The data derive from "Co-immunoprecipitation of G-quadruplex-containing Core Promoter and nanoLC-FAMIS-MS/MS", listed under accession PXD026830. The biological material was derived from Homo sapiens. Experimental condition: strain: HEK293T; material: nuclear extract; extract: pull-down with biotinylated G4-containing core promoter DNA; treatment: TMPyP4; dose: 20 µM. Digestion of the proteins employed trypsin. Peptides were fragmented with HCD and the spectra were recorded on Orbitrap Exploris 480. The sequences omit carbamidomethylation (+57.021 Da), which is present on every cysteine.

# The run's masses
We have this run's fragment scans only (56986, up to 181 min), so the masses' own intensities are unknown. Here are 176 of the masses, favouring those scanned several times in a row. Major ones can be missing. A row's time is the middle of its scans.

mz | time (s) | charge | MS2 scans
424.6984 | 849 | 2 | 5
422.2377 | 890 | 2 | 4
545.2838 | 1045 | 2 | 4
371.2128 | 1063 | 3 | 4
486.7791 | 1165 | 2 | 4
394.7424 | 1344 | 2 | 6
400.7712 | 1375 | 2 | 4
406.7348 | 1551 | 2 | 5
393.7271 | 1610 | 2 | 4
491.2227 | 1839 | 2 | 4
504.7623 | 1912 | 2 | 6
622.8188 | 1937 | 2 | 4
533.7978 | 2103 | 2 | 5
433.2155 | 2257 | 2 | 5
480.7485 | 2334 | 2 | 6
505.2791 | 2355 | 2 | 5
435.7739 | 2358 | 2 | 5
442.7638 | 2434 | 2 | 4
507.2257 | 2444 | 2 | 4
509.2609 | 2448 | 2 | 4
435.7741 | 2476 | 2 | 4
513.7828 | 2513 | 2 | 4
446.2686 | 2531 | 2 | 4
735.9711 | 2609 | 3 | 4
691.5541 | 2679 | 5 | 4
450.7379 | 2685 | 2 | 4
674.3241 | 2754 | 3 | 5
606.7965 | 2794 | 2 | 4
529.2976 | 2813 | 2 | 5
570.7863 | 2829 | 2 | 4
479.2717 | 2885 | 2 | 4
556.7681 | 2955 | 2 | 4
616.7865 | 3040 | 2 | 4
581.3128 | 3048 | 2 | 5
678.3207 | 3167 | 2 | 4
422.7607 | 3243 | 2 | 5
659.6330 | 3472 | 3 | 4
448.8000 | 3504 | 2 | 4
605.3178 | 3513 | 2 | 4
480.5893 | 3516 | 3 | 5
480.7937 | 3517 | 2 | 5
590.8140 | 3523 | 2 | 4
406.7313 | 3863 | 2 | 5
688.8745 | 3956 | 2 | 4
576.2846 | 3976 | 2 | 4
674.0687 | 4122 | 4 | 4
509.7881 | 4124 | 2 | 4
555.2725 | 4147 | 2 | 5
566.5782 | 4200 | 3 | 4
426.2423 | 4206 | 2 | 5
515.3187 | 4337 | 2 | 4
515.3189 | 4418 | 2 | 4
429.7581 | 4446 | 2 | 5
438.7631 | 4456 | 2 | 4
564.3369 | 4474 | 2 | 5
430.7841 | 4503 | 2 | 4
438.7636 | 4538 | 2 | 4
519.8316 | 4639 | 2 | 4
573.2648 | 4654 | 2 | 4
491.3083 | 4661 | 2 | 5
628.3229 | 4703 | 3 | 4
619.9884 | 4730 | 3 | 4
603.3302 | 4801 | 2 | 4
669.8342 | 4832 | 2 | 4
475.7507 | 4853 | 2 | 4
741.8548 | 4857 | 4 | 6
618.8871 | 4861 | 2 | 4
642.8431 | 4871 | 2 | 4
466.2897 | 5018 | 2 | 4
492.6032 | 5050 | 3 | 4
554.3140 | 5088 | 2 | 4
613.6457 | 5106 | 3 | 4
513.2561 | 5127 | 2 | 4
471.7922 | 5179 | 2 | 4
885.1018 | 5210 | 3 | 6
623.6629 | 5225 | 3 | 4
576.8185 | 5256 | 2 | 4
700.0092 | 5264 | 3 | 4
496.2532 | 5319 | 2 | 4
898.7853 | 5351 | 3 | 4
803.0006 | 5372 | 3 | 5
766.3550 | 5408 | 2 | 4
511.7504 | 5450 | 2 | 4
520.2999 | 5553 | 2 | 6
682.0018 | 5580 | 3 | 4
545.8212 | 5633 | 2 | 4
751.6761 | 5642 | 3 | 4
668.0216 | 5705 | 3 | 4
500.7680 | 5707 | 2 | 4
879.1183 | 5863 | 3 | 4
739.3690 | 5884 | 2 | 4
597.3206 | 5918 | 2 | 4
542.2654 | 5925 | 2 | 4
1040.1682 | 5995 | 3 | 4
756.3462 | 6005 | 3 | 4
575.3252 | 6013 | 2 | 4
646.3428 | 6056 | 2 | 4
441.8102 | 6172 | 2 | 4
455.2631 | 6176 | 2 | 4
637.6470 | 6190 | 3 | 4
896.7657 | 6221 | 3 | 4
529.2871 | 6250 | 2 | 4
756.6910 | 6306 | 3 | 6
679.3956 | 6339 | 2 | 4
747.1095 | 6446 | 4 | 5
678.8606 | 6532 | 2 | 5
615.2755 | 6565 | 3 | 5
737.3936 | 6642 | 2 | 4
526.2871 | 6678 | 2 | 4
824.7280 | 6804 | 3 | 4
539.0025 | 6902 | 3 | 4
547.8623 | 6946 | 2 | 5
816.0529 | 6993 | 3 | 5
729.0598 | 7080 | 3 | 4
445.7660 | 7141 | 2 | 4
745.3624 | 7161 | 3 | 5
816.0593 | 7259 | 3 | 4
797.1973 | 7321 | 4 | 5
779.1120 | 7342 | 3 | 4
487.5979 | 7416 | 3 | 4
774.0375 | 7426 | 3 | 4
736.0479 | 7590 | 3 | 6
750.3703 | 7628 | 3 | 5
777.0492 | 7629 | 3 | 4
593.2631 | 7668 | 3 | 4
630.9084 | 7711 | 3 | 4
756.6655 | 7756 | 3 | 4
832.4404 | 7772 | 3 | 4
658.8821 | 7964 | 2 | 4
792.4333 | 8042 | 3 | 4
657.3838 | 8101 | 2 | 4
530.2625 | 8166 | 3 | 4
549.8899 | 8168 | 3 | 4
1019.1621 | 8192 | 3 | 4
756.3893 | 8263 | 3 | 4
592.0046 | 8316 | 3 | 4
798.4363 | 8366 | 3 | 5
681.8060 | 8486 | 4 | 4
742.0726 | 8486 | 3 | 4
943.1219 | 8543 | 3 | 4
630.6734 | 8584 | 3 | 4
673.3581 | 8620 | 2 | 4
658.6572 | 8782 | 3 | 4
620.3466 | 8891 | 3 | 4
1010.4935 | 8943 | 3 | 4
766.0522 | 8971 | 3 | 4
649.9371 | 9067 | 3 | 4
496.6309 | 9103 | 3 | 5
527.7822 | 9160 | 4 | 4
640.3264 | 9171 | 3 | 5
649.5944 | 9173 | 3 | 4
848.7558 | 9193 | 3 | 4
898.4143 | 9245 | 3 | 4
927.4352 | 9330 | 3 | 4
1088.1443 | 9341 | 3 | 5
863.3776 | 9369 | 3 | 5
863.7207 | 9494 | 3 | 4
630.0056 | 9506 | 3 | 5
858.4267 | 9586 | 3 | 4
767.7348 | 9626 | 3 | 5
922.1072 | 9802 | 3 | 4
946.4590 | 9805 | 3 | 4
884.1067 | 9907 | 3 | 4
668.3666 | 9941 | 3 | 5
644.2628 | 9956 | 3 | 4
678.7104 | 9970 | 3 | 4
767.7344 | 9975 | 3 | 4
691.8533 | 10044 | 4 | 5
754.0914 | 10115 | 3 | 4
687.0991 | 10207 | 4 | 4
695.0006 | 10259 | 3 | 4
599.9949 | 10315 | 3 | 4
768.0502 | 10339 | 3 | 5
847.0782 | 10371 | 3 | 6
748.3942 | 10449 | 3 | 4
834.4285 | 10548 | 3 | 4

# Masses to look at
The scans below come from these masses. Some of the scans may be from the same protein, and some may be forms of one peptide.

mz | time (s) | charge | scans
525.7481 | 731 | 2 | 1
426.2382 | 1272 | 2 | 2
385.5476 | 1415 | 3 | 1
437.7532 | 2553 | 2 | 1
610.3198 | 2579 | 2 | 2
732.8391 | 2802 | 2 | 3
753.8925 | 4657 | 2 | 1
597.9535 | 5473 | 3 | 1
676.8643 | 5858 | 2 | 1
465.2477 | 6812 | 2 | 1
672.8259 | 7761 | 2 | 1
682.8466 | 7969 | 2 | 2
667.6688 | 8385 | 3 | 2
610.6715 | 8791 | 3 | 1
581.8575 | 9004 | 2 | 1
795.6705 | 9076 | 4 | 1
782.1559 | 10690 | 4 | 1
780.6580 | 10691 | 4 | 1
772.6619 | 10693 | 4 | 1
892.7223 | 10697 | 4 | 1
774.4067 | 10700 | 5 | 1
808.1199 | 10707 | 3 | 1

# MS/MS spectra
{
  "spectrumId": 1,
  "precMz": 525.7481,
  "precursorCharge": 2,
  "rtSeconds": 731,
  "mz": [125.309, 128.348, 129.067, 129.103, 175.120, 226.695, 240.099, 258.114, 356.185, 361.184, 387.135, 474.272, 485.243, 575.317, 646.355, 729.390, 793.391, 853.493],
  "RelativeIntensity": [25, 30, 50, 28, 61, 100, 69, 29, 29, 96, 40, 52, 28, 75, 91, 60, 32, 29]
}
Explained peaks: [(175.12, "y1+"), (361.18, "y3+"), (474.27, "y4+"), (575.32, "y5+"), (646.36, "y6+"), (793.39, "y7+"), (729.39, "y7-CH4SO+"), (240.10, "b2-H2O+"), (387.14, "b3-H2O+")]
Best hit: EQM(ox)ATLGER
ID confidence: 99%

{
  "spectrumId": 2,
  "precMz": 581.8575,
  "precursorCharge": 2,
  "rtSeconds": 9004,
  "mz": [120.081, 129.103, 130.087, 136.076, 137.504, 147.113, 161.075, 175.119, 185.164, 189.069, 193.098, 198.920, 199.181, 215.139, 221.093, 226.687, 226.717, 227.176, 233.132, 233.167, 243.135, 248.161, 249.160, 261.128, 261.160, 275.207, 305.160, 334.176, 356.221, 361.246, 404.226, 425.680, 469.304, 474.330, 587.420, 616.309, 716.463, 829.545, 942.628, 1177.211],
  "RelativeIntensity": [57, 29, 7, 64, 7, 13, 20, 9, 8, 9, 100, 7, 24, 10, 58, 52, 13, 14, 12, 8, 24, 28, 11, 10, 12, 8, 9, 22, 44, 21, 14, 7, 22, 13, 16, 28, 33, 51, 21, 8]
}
Explained peaks: [(147.11, "y1+"), (248.16, "y2+"), (361.25, "y3+"), (474.33, "y4+"), (587.42, "y5+"), (716.46, "y6+"), (829.55, "y7+"), (942.63, "y8+"), (221.09, "b2+"), (334.18, "b3+"), (129.10, "y1-H2O+"), (130.09, "y1-NH3+"), (193.10, "a2+"), (199.18, "int(LL-CO)"), (215.14, "int(LT)"), (227.18, "int(LL)"), (243.14, "int(LE)"), (356.22, "int(LLE)"), (469.30, "int(LLEL)"), (136.08, "immonium Y")]
Best hit: GYLLELLLTK
ID confidence: 99%

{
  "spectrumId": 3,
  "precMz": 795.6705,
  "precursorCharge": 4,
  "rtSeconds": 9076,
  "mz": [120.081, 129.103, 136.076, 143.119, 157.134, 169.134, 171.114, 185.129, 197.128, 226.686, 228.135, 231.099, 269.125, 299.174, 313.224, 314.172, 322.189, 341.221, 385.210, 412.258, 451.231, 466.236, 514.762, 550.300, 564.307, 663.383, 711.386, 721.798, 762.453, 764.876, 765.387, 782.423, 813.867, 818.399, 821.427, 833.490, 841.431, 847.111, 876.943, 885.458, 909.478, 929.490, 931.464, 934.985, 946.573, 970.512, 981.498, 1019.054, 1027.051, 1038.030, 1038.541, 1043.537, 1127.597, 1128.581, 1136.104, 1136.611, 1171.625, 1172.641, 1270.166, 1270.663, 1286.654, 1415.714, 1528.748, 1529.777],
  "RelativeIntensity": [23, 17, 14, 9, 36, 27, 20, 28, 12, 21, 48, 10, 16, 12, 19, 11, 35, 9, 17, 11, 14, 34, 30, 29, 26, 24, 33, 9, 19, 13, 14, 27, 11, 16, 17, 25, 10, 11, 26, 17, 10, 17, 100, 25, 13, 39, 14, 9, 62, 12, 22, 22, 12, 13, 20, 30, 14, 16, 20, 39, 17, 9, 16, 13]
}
Explained peaks: nothing assigned
Best hit: no reliable match

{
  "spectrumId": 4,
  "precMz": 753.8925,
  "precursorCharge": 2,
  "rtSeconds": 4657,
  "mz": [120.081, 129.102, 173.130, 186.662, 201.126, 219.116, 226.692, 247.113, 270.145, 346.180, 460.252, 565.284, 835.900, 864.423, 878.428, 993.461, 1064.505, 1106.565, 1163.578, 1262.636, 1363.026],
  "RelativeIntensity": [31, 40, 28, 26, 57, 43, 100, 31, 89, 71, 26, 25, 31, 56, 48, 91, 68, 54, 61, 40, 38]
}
Explained peaks: [(460.25, "y4+"), (864.42, "y7+"), (993.46, "y8+"), (1106.57, "y9+"), (201.13, "b2+"), (129.10, "y1-H2O+"), (270.15, "b3-H2O+"), (173.13, "a2+"), (120.08, "immonium F")]
Best hit: ISSLLEEQFQQGK
ID confidence: 90%

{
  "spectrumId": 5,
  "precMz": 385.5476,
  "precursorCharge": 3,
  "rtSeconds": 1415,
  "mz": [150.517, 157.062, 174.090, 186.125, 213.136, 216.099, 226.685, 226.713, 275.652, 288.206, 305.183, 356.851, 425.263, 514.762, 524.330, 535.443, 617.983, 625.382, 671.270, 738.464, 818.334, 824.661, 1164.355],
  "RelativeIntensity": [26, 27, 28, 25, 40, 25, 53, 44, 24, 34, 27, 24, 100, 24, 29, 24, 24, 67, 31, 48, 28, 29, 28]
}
Explained peaks: [(288.21, "y2+"), (425.26, "y3+"), (213.14, "y3++"), (524.33, "y4+"), (625.38, "y5+"), (738.46, "y6+"), (174.09, "a2+"), (216.10, "int(SQ)")]
Best hit: NSSQLTVHLR
ID confidence: 99%

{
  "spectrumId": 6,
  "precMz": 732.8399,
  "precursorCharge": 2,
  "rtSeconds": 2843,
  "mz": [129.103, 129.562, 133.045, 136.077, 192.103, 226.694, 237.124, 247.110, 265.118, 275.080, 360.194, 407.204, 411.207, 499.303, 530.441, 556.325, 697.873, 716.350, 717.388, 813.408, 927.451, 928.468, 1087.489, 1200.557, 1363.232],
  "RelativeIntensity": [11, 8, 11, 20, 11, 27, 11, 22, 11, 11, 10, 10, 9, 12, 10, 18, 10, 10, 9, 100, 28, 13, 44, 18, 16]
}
Explained peaks: [(499.30, "y4+"), (556.33, "y5+"), (716.35, "y6+"), (813.41, "y7+"), (407.20, "y7++"), (927.45, "y8+"), (1087.49, "y9+"), (1200.56, "y10+"), (265.12, "b2+"), (247.11, "b2-H2O+"), (360.19, "b3-H2O+"), (237.12, "a2+"), (275.08, "int(CN)"), (133.05, "immonium C(cam)"), (136.08, "immonium Y")]
Best hit: YTICNPCGPVQR
ID confidence: 99%

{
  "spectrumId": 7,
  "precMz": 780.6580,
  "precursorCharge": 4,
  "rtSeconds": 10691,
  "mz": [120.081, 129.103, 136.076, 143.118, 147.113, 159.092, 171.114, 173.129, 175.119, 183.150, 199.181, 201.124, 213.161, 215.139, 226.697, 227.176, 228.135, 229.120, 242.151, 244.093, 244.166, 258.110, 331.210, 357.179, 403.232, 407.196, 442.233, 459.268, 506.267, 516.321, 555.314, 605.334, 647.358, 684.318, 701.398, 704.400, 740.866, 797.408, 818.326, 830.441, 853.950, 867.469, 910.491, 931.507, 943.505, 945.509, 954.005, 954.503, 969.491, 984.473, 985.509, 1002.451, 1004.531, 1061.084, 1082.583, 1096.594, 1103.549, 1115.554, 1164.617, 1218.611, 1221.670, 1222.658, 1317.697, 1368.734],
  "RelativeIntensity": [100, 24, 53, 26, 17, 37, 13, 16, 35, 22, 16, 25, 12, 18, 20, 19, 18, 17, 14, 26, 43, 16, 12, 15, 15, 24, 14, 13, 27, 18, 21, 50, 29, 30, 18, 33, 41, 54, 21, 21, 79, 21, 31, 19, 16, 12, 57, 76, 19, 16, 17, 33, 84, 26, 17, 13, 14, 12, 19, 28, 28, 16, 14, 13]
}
Explained peaks: [(147.11, "y1+"), (244.17, "y2+"), (407.20, "y3+"), (506.27, "y4+"), (605.33, "y5+"), (704.40, "y6+"), (867.47, "y7+"), (954.50, "y8+"), (1221.67, "y11+"), (1368.73, "y12+"), (171.11, "b2+"), (555.31, "b6+"), (969.49, "b10+"), (1082.58, "b11+"), (129.10, "y1-H2O+"), (740.87, "y13-NH3++"), (143.12, "a2+"), (442.23, "int(EALQ)"), (120.08, "immonium F"), (136.08, "immonium Y")]
Best hit: GLIDGVVEADLVEALQEFGPISYVVVM(diox)PK
ID confidence: 90%

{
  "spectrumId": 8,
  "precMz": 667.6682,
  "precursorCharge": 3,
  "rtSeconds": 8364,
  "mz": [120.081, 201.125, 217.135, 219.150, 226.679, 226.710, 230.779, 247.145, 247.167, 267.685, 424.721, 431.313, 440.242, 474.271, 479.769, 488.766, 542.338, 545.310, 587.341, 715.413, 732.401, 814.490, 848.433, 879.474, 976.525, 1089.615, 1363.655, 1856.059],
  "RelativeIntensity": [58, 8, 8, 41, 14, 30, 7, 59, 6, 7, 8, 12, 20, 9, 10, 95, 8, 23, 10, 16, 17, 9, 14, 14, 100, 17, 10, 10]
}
Explained peaks: [(474.27, "y4+"), (715.41, "y6+"), (814.49, "y7+"), (201.13, "b2+"), (848.43, "y14-H2O++"), (120.08, "immonium F")]
Best hit: VTSIM(ox)QFGCFVQLEGLR
ID confidence: 90%

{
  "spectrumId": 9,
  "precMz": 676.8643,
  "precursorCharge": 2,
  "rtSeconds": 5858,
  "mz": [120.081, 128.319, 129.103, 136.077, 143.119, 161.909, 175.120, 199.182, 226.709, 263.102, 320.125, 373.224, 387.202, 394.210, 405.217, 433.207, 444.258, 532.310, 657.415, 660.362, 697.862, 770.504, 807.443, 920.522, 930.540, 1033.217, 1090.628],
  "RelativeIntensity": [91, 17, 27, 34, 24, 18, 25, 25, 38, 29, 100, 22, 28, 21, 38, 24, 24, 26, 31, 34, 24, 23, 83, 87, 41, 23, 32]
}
Explained peaks: [(532.31, "y5+"), (660.36, "y6+"), (807.44, "y7+"), (920.52, "y8+"), (1090.63, "y10+"), (263.10, "b2+"), (320.13, "b3+"), (433.21, "b4+"), (129.10, "y1-H2O+"), (405.22, "a4+"), (120.08, "immonium F")]
Best hit: FDGIIFQGQSLK
ID confidence: 99%

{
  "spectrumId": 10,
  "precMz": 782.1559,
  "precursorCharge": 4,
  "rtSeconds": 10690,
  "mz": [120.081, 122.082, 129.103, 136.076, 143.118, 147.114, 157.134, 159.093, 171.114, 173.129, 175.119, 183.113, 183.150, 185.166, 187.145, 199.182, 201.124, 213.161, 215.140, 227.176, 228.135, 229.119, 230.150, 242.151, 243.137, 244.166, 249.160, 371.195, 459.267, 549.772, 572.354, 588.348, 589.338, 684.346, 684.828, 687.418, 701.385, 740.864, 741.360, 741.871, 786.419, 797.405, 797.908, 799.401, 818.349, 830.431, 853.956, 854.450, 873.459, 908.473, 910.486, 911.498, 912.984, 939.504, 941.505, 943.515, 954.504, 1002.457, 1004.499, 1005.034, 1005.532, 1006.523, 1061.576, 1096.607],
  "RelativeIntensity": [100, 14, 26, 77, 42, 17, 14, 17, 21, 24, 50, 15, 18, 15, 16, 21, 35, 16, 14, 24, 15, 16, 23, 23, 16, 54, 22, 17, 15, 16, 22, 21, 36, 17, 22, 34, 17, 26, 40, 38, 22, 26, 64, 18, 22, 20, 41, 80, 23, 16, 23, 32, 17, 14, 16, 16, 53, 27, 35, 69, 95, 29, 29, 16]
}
Explained peaks: [(147.11, "y1+"), (244.17, "y2+"), (589.34, "y5+"), (908.47, "y16++"), (171.11, "b2+"), (129.10, "y1-H2O+"), (143.12, "a2+"), (371.20, "int(DGVV)"), (120.08, "immonium F"), (136.08, "immonium Y")]
Best hit: GLIDGVVEADLVEALQEFGPISYVVVM(ox)PK with a sodium ion in place of a proton (+21.982 Da); the site is not settled
ID confidence: 40%

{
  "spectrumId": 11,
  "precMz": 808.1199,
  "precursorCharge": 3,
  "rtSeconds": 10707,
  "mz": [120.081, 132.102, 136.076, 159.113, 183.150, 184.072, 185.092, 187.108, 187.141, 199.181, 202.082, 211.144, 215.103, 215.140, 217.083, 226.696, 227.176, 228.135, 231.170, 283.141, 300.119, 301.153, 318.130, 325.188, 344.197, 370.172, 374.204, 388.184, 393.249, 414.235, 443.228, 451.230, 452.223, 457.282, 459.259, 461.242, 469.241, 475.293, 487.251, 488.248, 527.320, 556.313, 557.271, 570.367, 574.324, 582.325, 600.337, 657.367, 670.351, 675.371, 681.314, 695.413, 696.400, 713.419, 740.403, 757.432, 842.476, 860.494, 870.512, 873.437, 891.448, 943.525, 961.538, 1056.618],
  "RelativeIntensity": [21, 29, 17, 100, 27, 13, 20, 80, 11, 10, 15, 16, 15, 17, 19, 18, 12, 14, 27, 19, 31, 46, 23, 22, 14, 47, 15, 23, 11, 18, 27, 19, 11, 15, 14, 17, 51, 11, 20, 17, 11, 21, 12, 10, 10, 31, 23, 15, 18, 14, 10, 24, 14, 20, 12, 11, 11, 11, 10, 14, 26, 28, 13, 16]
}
Explained peaks: [(132.10, "y1+"), (231.17, "y2+"), (187.11, "b2+"), (301.15, "b3+"), (388.18, "b4+"), (487.25, "b5+"), (600.34, "b6+"), (713.42, "b7+"), (860.49, "b8+"), (961.54, "b9+"), (283.14, "b3-H2O+"), (370.17, "b4-H2O+"), (469.24, "b5-H2O+"), (582.33, "b6-H2O+"), (695.41, "b7-H2O+"), (696.40, "b7-NH3+"), (842.48, "b8-H2O+"), (943.53, "b9-H2O+"), (1056.62, "b10-H2O+"), (159.11, "a2+"), (459.26, "a5+"), (183.15, "int(PI-CO)"), (184.07, "int(NS-H2O)"), (199.18, "int(LL-CO)"), (202.08, "int(NS)"), (211.14, "int(PI)"), (215.10, "int(DV)"), (215.14, "int(TI)"), (217.08, "int(TD)"), (227.18, "int(LL)"), (228.14, "int(LN)"), (300.12, "int(TTD-H2O)"), (318.13, "int(TTD)"), (325.19, "int(LNP)"), (414.24, "int(NSVL)"), (461.24, "int(PIYS)"), (475.29, "int(LLFT)"), (488.25, "int(NPIY)"), (574.32, "int(PIYSI)"), (675.37, "int(PIYSIT)"), (120.08, "immonium F"), (136.08, "immonium Y")]
Best hit: SVNSVLLFTILNPIYSITTDVL
ID confidence: 90%

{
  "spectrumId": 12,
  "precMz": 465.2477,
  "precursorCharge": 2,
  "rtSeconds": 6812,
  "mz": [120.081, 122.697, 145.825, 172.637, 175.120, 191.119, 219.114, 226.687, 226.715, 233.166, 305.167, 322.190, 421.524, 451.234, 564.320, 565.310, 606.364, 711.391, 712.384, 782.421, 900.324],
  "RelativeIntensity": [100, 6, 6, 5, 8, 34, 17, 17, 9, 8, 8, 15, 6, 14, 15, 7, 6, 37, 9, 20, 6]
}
Explained peaks: [(175.12, "y1+"), (322.19, "y2+"), (451.23, "y3+"), (564.32, "y4+"), (711.39, "y5+"), (782.42, "y6+"), (219.11, "b2+"), (305.17, "y2-NH3+"), (191.12, "a2+"), (120.08, "immonium F")]
Best hit: FAFLEFR
ID confidence: 99%

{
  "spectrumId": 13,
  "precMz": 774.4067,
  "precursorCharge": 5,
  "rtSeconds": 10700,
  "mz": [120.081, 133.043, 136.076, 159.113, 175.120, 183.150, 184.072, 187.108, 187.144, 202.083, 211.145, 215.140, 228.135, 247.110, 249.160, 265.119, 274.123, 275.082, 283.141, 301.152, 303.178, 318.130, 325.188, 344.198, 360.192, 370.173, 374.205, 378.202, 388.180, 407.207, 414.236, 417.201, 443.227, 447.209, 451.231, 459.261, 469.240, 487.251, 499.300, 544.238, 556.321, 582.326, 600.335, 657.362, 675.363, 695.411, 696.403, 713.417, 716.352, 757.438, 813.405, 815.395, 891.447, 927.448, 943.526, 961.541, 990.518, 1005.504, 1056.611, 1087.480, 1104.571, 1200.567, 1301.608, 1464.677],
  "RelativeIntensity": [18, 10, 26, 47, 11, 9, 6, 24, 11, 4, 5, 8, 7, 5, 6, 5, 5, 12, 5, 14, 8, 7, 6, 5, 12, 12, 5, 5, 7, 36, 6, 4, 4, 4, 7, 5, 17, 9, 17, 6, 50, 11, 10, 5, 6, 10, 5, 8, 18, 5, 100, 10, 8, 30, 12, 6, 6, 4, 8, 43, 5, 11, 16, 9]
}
Relative to scan 11, the neutral mass is about 1445.66 Da heavier. Shared peaks include that scan's b2+, b3+, b4+, b5+, b6+, b7+ and b9+.
Explained peaks: [(175.12, "y1+"), (303.18, "y2+"), (499.30, "y4+"), (556.32, "y5+"), (716.35, "y6+"), (813.41, "y7+"), (407.21, "y7++"), (927.45, "y8+"), (1087.48, "y9+"), (544.24, "y9++"), (1200.57, "y10+"), (1301.61, "y11+"), (1464.68, "y12+"), (187.11, "b2+"), (301.15, "b3+"), (388.18, "b4+"), (487.25, "b5+"), (600.34, "b6+"), (713.42, "b7+"), (961.54, "b9+"), (283.14, "b3-H2O+"), (370.17, "b4-H2O+"), (469.24, "b5-H2O+"), (582.33, "b6-H2O+"), (695.41, "b7-H2O+"), (943.53, "b9-H2O+"), (1056.61, "b10-H2O+"), (159.11, "a2+"), (183.15, "int(PI-CO)"), (184.07, "int(NS-H2O)"), (187.14, "int(TI-CO)"), (202.08, "int(NS)"), (211.15, "int(PI)"), (215.14, "int(TI)"), (228.14, "int(LN)"), (247.11, "int(YT-H2O)"), (265.12, "int(YT)"), (274.12, "int(IC)"), (275.08, "int(CN)"), (318.13, "int(TTD)"), (325.19, "int(LNP)"), (360.19, "int(LYT-H2O)"), (374.21, "int(PIY)"), (378.20, "int(LYT)"), (414.24, "int(NSVL)"), (417.20, "int(TTDV)"), (120.08, "immonium F"), (133.04, "immonium C(cam)"), (136.08, "immonium Y")]
Best hit: SVNSVLLFTILNPIYSITTDVLYTICNPCGPVQR
ID confidence: 99%

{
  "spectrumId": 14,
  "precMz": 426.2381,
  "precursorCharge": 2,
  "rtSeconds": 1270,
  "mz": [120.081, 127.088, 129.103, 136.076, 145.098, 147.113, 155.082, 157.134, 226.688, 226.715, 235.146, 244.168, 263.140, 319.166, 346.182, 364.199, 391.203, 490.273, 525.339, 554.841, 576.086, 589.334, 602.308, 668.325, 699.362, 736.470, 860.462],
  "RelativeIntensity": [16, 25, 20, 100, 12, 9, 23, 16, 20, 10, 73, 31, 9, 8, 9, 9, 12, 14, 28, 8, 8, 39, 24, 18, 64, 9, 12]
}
Explained peaks: [(147.11, "y1+"), (244.17, "y2+"), (391.20, "y3+"), (490.27, "y4+"), (589.33, "y5+"), (263.14, "b2+"), (129.10, "y1-H2O+"), (525.34, "y5-CH4SO+"), (235.15, "a2+"), (346.18, "int(VVM(ox))"), (136.08, "immonium Y")]
Best hit: YVVVM(ox)PK
ID confidence: 99%

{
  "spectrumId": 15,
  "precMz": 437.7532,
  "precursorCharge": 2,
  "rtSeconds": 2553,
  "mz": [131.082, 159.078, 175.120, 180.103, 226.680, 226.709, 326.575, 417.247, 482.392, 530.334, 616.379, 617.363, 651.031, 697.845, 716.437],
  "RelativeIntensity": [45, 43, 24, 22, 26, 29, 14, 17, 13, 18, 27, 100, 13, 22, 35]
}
Explained peaks: [(175.12, "y1+"), (417.25, "y3+"), (530.33, "y4+"), (617.36, "y5+"), (716.44, "y6+"), (159.08, "b2+"), (131.08, "a2+")]
Best hit: SAVSILER
ID confidence: 99%

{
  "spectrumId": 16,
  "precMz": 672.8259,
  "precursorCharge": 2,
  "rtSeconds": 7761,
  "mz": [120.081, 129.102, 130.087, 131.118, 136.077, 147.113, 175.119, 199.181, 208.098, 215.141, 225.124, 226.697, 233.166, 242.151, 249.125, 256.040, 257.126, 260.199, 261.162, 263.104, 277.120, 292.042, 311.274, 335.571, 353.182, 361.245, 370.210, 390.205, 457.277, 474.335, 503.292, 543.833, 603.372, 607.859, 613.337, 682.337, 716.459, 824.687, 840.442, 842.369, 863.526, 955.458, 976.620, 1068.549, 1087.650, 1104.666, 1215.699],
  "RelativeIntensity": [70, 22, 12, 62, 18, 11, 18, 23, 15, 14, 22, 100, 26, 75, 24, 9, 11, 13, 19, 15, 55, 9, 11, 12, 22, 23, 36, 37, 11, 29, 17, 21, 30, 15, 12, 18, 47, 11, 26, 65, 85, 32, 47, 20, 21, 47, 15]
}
Explained peaks: [(175.12, "y1+"), (682.34, "y5+"), (842.37, "y6+"), (955.46, "y7+"), (1068.55, "y8+"), (277.12, "b2+"), (390.21, "b3+"), (503.29, "b4+"), (249.13, "a2+"), (120.08, "immonium F")]
Best hit: FELLCSLCFR
ID confidence: 99%
Probable co-eluting peptide: LQQIFIELTLK, 2+, precursor 673.41. Ions: y1+ 147.11, b2+ 242.15, y2+ 260.20, y3+ 361.25, b3+ 370.21, y4+ 474.34, y5+ 603.37, y6+ 716.46, y7+ 863.53, y8+ 976.62, y9+ 1104.67

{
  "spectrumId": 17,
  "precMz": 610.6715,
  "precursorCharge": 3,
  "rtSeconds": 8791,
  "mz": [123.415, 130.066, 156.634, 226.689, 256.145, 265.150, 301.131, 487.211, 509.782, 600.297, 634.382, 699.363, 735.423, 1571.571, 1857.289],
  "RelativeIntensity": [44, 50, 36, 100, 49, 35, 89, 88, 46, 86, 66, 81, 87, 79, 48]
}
Explained peaks: [(634.38, "y6+"), (735.42, "y7+"), (509.78, "y9++"), (301.13, "b2+"), (487.21, "b3+"), (600.30, "b4+"), (699.36, "b5+")]
Best hit: YHWLVLPWTSISSLK
ID confidence: 99%

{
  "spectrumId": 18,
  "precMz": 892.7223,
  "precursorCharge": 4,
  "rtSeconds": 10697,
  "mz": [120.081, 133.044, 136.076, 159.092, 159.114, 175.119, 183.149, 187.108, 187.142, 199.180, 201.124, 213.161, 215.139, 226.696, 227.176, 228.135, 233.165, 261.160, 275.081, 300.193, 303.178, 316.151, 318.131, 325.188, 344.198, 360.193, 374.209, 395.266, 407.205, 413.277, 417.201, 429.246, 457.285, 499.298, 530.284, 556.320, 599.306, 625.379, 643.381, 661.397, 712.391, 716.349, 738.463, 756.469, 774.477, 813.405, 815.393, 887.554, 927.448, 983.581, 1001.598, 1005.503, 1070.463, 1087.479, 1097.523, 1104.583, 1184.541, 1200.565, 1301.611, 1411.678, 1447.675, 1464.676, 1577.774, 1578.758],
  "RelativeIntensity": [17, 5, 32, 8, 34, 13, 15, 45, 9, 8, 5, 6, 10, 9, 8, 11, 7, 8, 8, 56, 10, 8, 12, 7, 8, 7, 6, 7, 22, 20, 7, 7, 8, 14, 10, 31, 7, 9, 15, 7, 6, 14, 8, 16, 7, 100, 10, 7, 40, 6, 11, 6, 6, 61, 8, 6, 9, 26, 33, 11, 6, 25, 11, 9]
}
Against scan 13, the neutral mass is about 300.14 Da lighter. Recurring here: that scan's y6+, y7+, y7++, y8+, y9+, y10+, y11+ and y12+. Moved by the same mass: that scan's b6+ to 300.19 (b3+ here), b7+ to 413.28 (b4+ here), b9+ to 661.40 (b6+ here).
Explained peaks: [(175.12, "y1+"), (303.18, "y2+"), (499.30, "y4+"), (556.32, "y5+"), (716.35, "y6+"), (813.41, "y7+"), (407.21, "y7++"), (927.45, "y8+"), (1087.48, "y9+"), (1200.57, "y10+"), (1301.61, "y11+"), (1464.68, "y12+"), (1577.77, "y13+"), (187.11, "b2+"), (300.19, "b3+"), (413.28, "b4+"), (661.40, "b6+"), (774.48, "b7+"), (887.55, "b8+"), (1001.60, "b9+"), (1070.46, "y9-NH3+"), (395.27, "b4-H2O+"), (643.38, "b6-H2O+"), (756.47, "b7-H2O+"), (159.11, "a2+"), (199.18, "int(LL-CO)"), (201.12, "int(SI)"), (213.16, "int(VL)"), (215.14, "int(TI)"), (227.18, "int(LL)"), (228.14, "int(LN)"), (233.17, "int(LF-CO)"), (261.16, "int(LF)"), (275.08, "int(CN)"), (316.15, "int(TDV)"), (318.13, "int(TTD)"), (325.19, "int(LNP)"), (374.21, "int(PIY)"), (417.20, "int(TTDV)"), (120.08, "immonium F"), (133.04, "immonium C(cam)"), (136.08, "immonium Y")]
Best hit: SVLLFTILNPIYSITTDVLYTICNPCGPVQR
ID confidence: 99%

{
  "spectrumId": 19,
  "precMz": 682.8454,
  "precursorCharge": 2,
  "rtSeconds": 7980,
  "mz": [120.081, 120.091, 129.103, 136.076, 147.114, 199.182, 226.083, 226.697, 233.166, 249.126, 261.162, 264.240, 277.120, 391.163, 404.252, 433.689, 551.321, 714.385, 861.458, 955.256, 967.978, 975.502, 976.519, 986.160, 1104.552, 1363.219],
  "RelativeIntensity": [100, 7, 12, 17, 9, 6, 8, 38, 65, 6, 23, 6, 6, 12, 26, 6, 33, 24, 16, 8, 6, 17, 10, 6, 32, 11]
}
Explained peaks: [(147.11, "y1+"), (404.25, "y4+"), (551.32, "y5+"), (714.39, "y6+"), (861.46, "y7+"), (975.50, "y8+"), (1104.55, "y9+"), (261.16, "b2+"), (129.10, "y1-H2O+"), (233.17, "a2+"), (249.13, "int(FE-CO)"), (277.12, "int(FE)"), (391.16, "int(FEN)"), (120.08, "immonium F"), (136.08, "immonium Y")]
Best hit: LFENFYFGSLK
ID confidence: 99%

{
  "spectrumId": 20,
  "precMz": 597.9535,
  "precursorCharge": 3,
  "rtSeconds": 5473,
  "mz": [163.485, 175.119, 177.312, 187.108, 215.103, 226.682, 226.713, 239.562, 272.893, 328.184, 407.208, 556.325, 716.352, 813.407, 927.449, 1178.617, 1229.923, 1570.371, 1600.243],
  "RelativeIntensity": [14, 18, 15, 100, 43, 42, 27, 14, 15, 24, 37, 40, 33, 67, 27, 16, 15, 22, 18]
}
Against scan 6, this peptide measures about 327.17 Da heavier. The peaks in common include that scan's y5+, y6+, y7+, y7++ and y8+.
Explained peaks: [(175.12, "y1+"), (556.33, "y5+"), (716.35, "y6+"), (813.41, "y7+"), (407.21, "y7++"), (927.45, "y8+"), (215.10, "b2+"), (328.18, "b3+"), (187.11, "a2+")]
Best hit: DVLYTICNPCGPVQR
ID confidence: 99%

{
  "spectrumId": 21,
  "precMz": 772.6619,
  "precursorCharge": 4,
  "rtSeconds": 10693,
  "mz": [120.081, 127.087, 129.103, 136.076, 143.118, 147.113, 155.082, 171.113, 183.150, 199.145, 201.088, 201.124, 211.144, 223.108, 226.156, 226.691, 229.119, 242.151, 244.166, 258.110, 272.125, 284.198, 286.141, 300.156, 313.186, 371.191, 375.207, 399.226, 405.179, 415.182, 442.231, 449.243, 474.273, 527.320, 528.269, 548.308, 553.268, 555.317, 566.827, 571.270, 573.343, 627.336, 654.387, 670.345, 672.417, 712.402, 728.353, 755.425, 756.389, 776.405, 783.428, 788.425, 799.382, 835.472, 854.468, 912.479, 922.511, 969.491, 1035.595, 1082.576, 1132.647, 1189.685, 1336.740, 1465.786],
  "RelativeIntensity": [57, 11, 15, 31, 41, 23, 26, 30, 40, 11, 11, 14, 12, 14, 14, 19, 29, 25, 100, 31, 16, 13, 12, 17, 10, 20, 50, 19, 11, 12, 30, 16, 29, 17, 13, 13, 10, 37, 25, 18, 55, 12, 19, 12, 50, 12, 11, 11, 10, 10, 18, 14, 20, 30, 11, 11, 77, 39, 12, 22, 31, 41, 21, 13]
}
Compared with scan 7, the neutral mass is about 31.98 Da lighter. The peaks in common include that scan's b2+, b6+, b10+, b11+, y1+ and y2+. Moved by the same mass: scan 7's y3+ to 375.21, y4+ to 474.27, y5+ to 573.34, y6+ to 672.42, y7+ to 835.47.
Explained peaks: [(147.11, "y1+"), (244.17, "y2+"), (375.21, "y3+"), (474.27, "y4+"), (573.34, "y5+"), (672.42, "y6+"), (835.47, "y7+"), (922.51, "y8+"), (1035.60, "y9+"), (1132.65, "y10+"), (566.83, "y10++"), (1336.74, "y12+"), (1465.79, "y13+"), (171.11, "b2+"), (284.20, "b3+"), (399.23, "b4+"), (555.32, "b6+"), (654.39, "b7+"), (783.43, "b8+"), (854.47, "b9+"), (969.49, "b10+"), (1082.58, "b11+"), (129.10, "y1-H2O+"), (226.16, "y2-H2O+"), (788.43, "y14-H2O++"), (143.12, "a2+"), (527.32, "a6+"), (127.09, "int(GP-CO)"), (155.08, "int(GP)"), (183.15, "int(PI-CO)"), (199.15, "int(VV)"), (201.09, "int(EA)"), (201.12, "int(IS)"), (211.14, "int(PI)"), (229.12, "int(ID)"), (242.15, "int(LQ)"), (258.11, "int(QE)"), (272.13, "int(DGV)"), (286.14, "int(IDG)"), (300.16, "int(VEA)"), (313.19, "int(ALQ)"), (405.18, "int(QEF)"), (415.18, "int(VEAD)"), (442.23, "int(EALQ)"), (449.24, "int(SYVV)"), (120.08, "immonium F"), (136.08, "immonium Y")]
Best hit: GLIDGVVEADLVEALQEFGPISYVVVMPK
ID confidence: 99%

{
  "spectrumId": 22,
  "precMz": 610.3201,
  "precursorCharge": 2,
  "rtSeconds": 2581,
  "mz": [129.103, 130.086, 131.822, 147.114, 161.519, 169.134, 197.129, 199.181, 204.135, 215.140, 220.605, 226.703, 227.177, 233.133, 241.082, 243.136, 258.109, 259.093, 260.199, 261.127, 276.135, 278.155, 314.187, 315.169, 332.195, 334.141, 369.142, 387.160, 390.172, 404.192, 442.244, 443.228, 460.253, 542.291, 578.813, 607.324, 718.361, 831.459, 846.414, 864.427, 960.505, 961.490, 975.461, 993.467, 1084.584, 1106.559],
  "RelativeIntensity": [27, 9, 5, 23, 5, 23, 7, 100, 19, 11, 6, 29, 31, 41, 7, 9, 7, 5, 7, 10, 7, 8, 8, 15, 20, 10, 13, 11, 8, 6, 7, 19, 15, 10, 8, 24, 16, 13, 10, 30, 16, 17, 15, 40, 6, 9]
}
Relative to scan 4, the neutral mass is about 287.14 Da lighter. The peaks in common include that scan's y4+, y7+, y8+ and y9+.
Explained peaks: [(147.11, "y1+"), (204.14, "y2+"), (332.20, "y3+"), (460.25, "y4+"), (607.32, "y5+"), (864.43, "y7+"), (993.47, "y8+"), (1106.56, "y9+"), (227.18, "b2+"), (129.10, "y1-H2O+"), (130.09, "y1-NH3+"), (315.17, "y3-NH3+"), (442.24, "y4-H2O+"), (443.23, "y4-NH3+"), (718.36, "y6-NH3+"), (846.41, "y7-H2O+"), (975.46, "y8-H2O+"), (199.18, "a2+"), (215.14, "int(LE-CO)"), (241.08, "int(EE-H2O)"), (243.14, "int(LE)"), (258.11, "int(EQ)"), (259.09, "int(EE)"), (276.14, "int(QF)"), (404.19, "int(QFQ)")]
Best hit: LLEEQFQQGK
ID confidence: 99%

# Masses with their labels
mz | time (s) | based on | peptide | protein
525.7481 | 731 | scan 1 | EQM(ox)ATLGER | ZFP64
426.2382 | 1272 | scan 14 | YVVVM(ox)PK | HNRNPL
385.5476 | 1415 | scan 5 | NSSQLTVHLR | ZFP64
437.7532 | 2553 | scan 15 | SAVSILER | DNAJC16
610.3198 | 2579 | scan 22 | LLEEQFQQGK | RPS8
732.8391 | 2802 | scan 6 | YTICNPCGPVQR | HNRNPL
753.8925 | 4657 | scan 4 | ISSLLEEQFQQGK | RPS8
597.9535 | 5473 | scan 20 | DVLYTICNPCGPVQR | HNRNPL
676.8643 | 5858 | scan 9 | FDGIIFQGQSLK | U2AF2
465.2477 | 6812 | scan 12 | FAFLEFR | U2AF2
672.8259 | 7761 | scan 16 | FELLCSLCFR | HELZ2
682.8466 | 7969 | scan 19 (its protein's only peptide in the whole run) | LFENFYFGSLK | ASCC1 (rests on one peptide)
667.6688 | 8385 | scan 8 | VTSIM(ox)QFGCFVQLEGLR | DHX8
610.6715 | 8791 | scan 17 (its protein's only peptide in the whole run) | YHWLVLPWTSISSLK | APTX (rests on one peptide)
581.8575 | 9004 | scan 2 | GYLLELLLTK | POLQ
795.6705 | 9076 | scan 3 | no label | -
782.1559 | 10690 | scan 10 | GLIDGVVEADLVEALQEFGPISYVVVM(ox)PK with a sodium ion in place of a proton (+21.982 Da); the site is not settled (only a guess) | HNRNPL, if the peptide is right
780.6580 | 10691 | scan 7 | GLIDGVVEADLVEALQEFGPISYVVVM(diox)PK | HNRNPL
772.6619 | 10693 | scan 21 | GLIDGVVEADLVEALQEFGPISYVVVMPK | HNRNPL
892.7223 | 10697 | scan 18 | SVLLFTILNPIYSITTDVLYTICNPCGPVQR | HNRNPL
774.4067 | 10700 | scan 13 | SVNSVLLFTILNPIYSITTDVLYTICNPCGPVQR | HNRNPL
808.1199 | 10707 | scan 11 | SVNSVLLFTILNPIYSITTDVL | HNRNPL

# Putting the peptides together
- Scans 1 and 5: 2 peptides of Zinc finger protein 64 (ZFP64, Q9NTW7). These scans cover residues 242-251 and 289-297 of its 645 residues.
- Scans 4 and 22: 2 peptides of Small ribosomal subunit protein eS8 (RPS8, P62241). These scans cover residues 158-170 of its 208 residues.
- Scans 6, 7, 11, 13, 14, 18, 20 and 21: 7 peptides of Heterogeneous nuclear ribonucleoprotein L (HNRNPL, P14866). These scans cover residues 108-136 and 190-223 of its 589 residues. Scan 10 may belong here too.
- Scans 9 and 12: 2 peptides of Splicing factor U2AF 65 kDa subunit (U2AF2, P26368). These scans cover residues 197-203 and 214-225 of its 475 residues.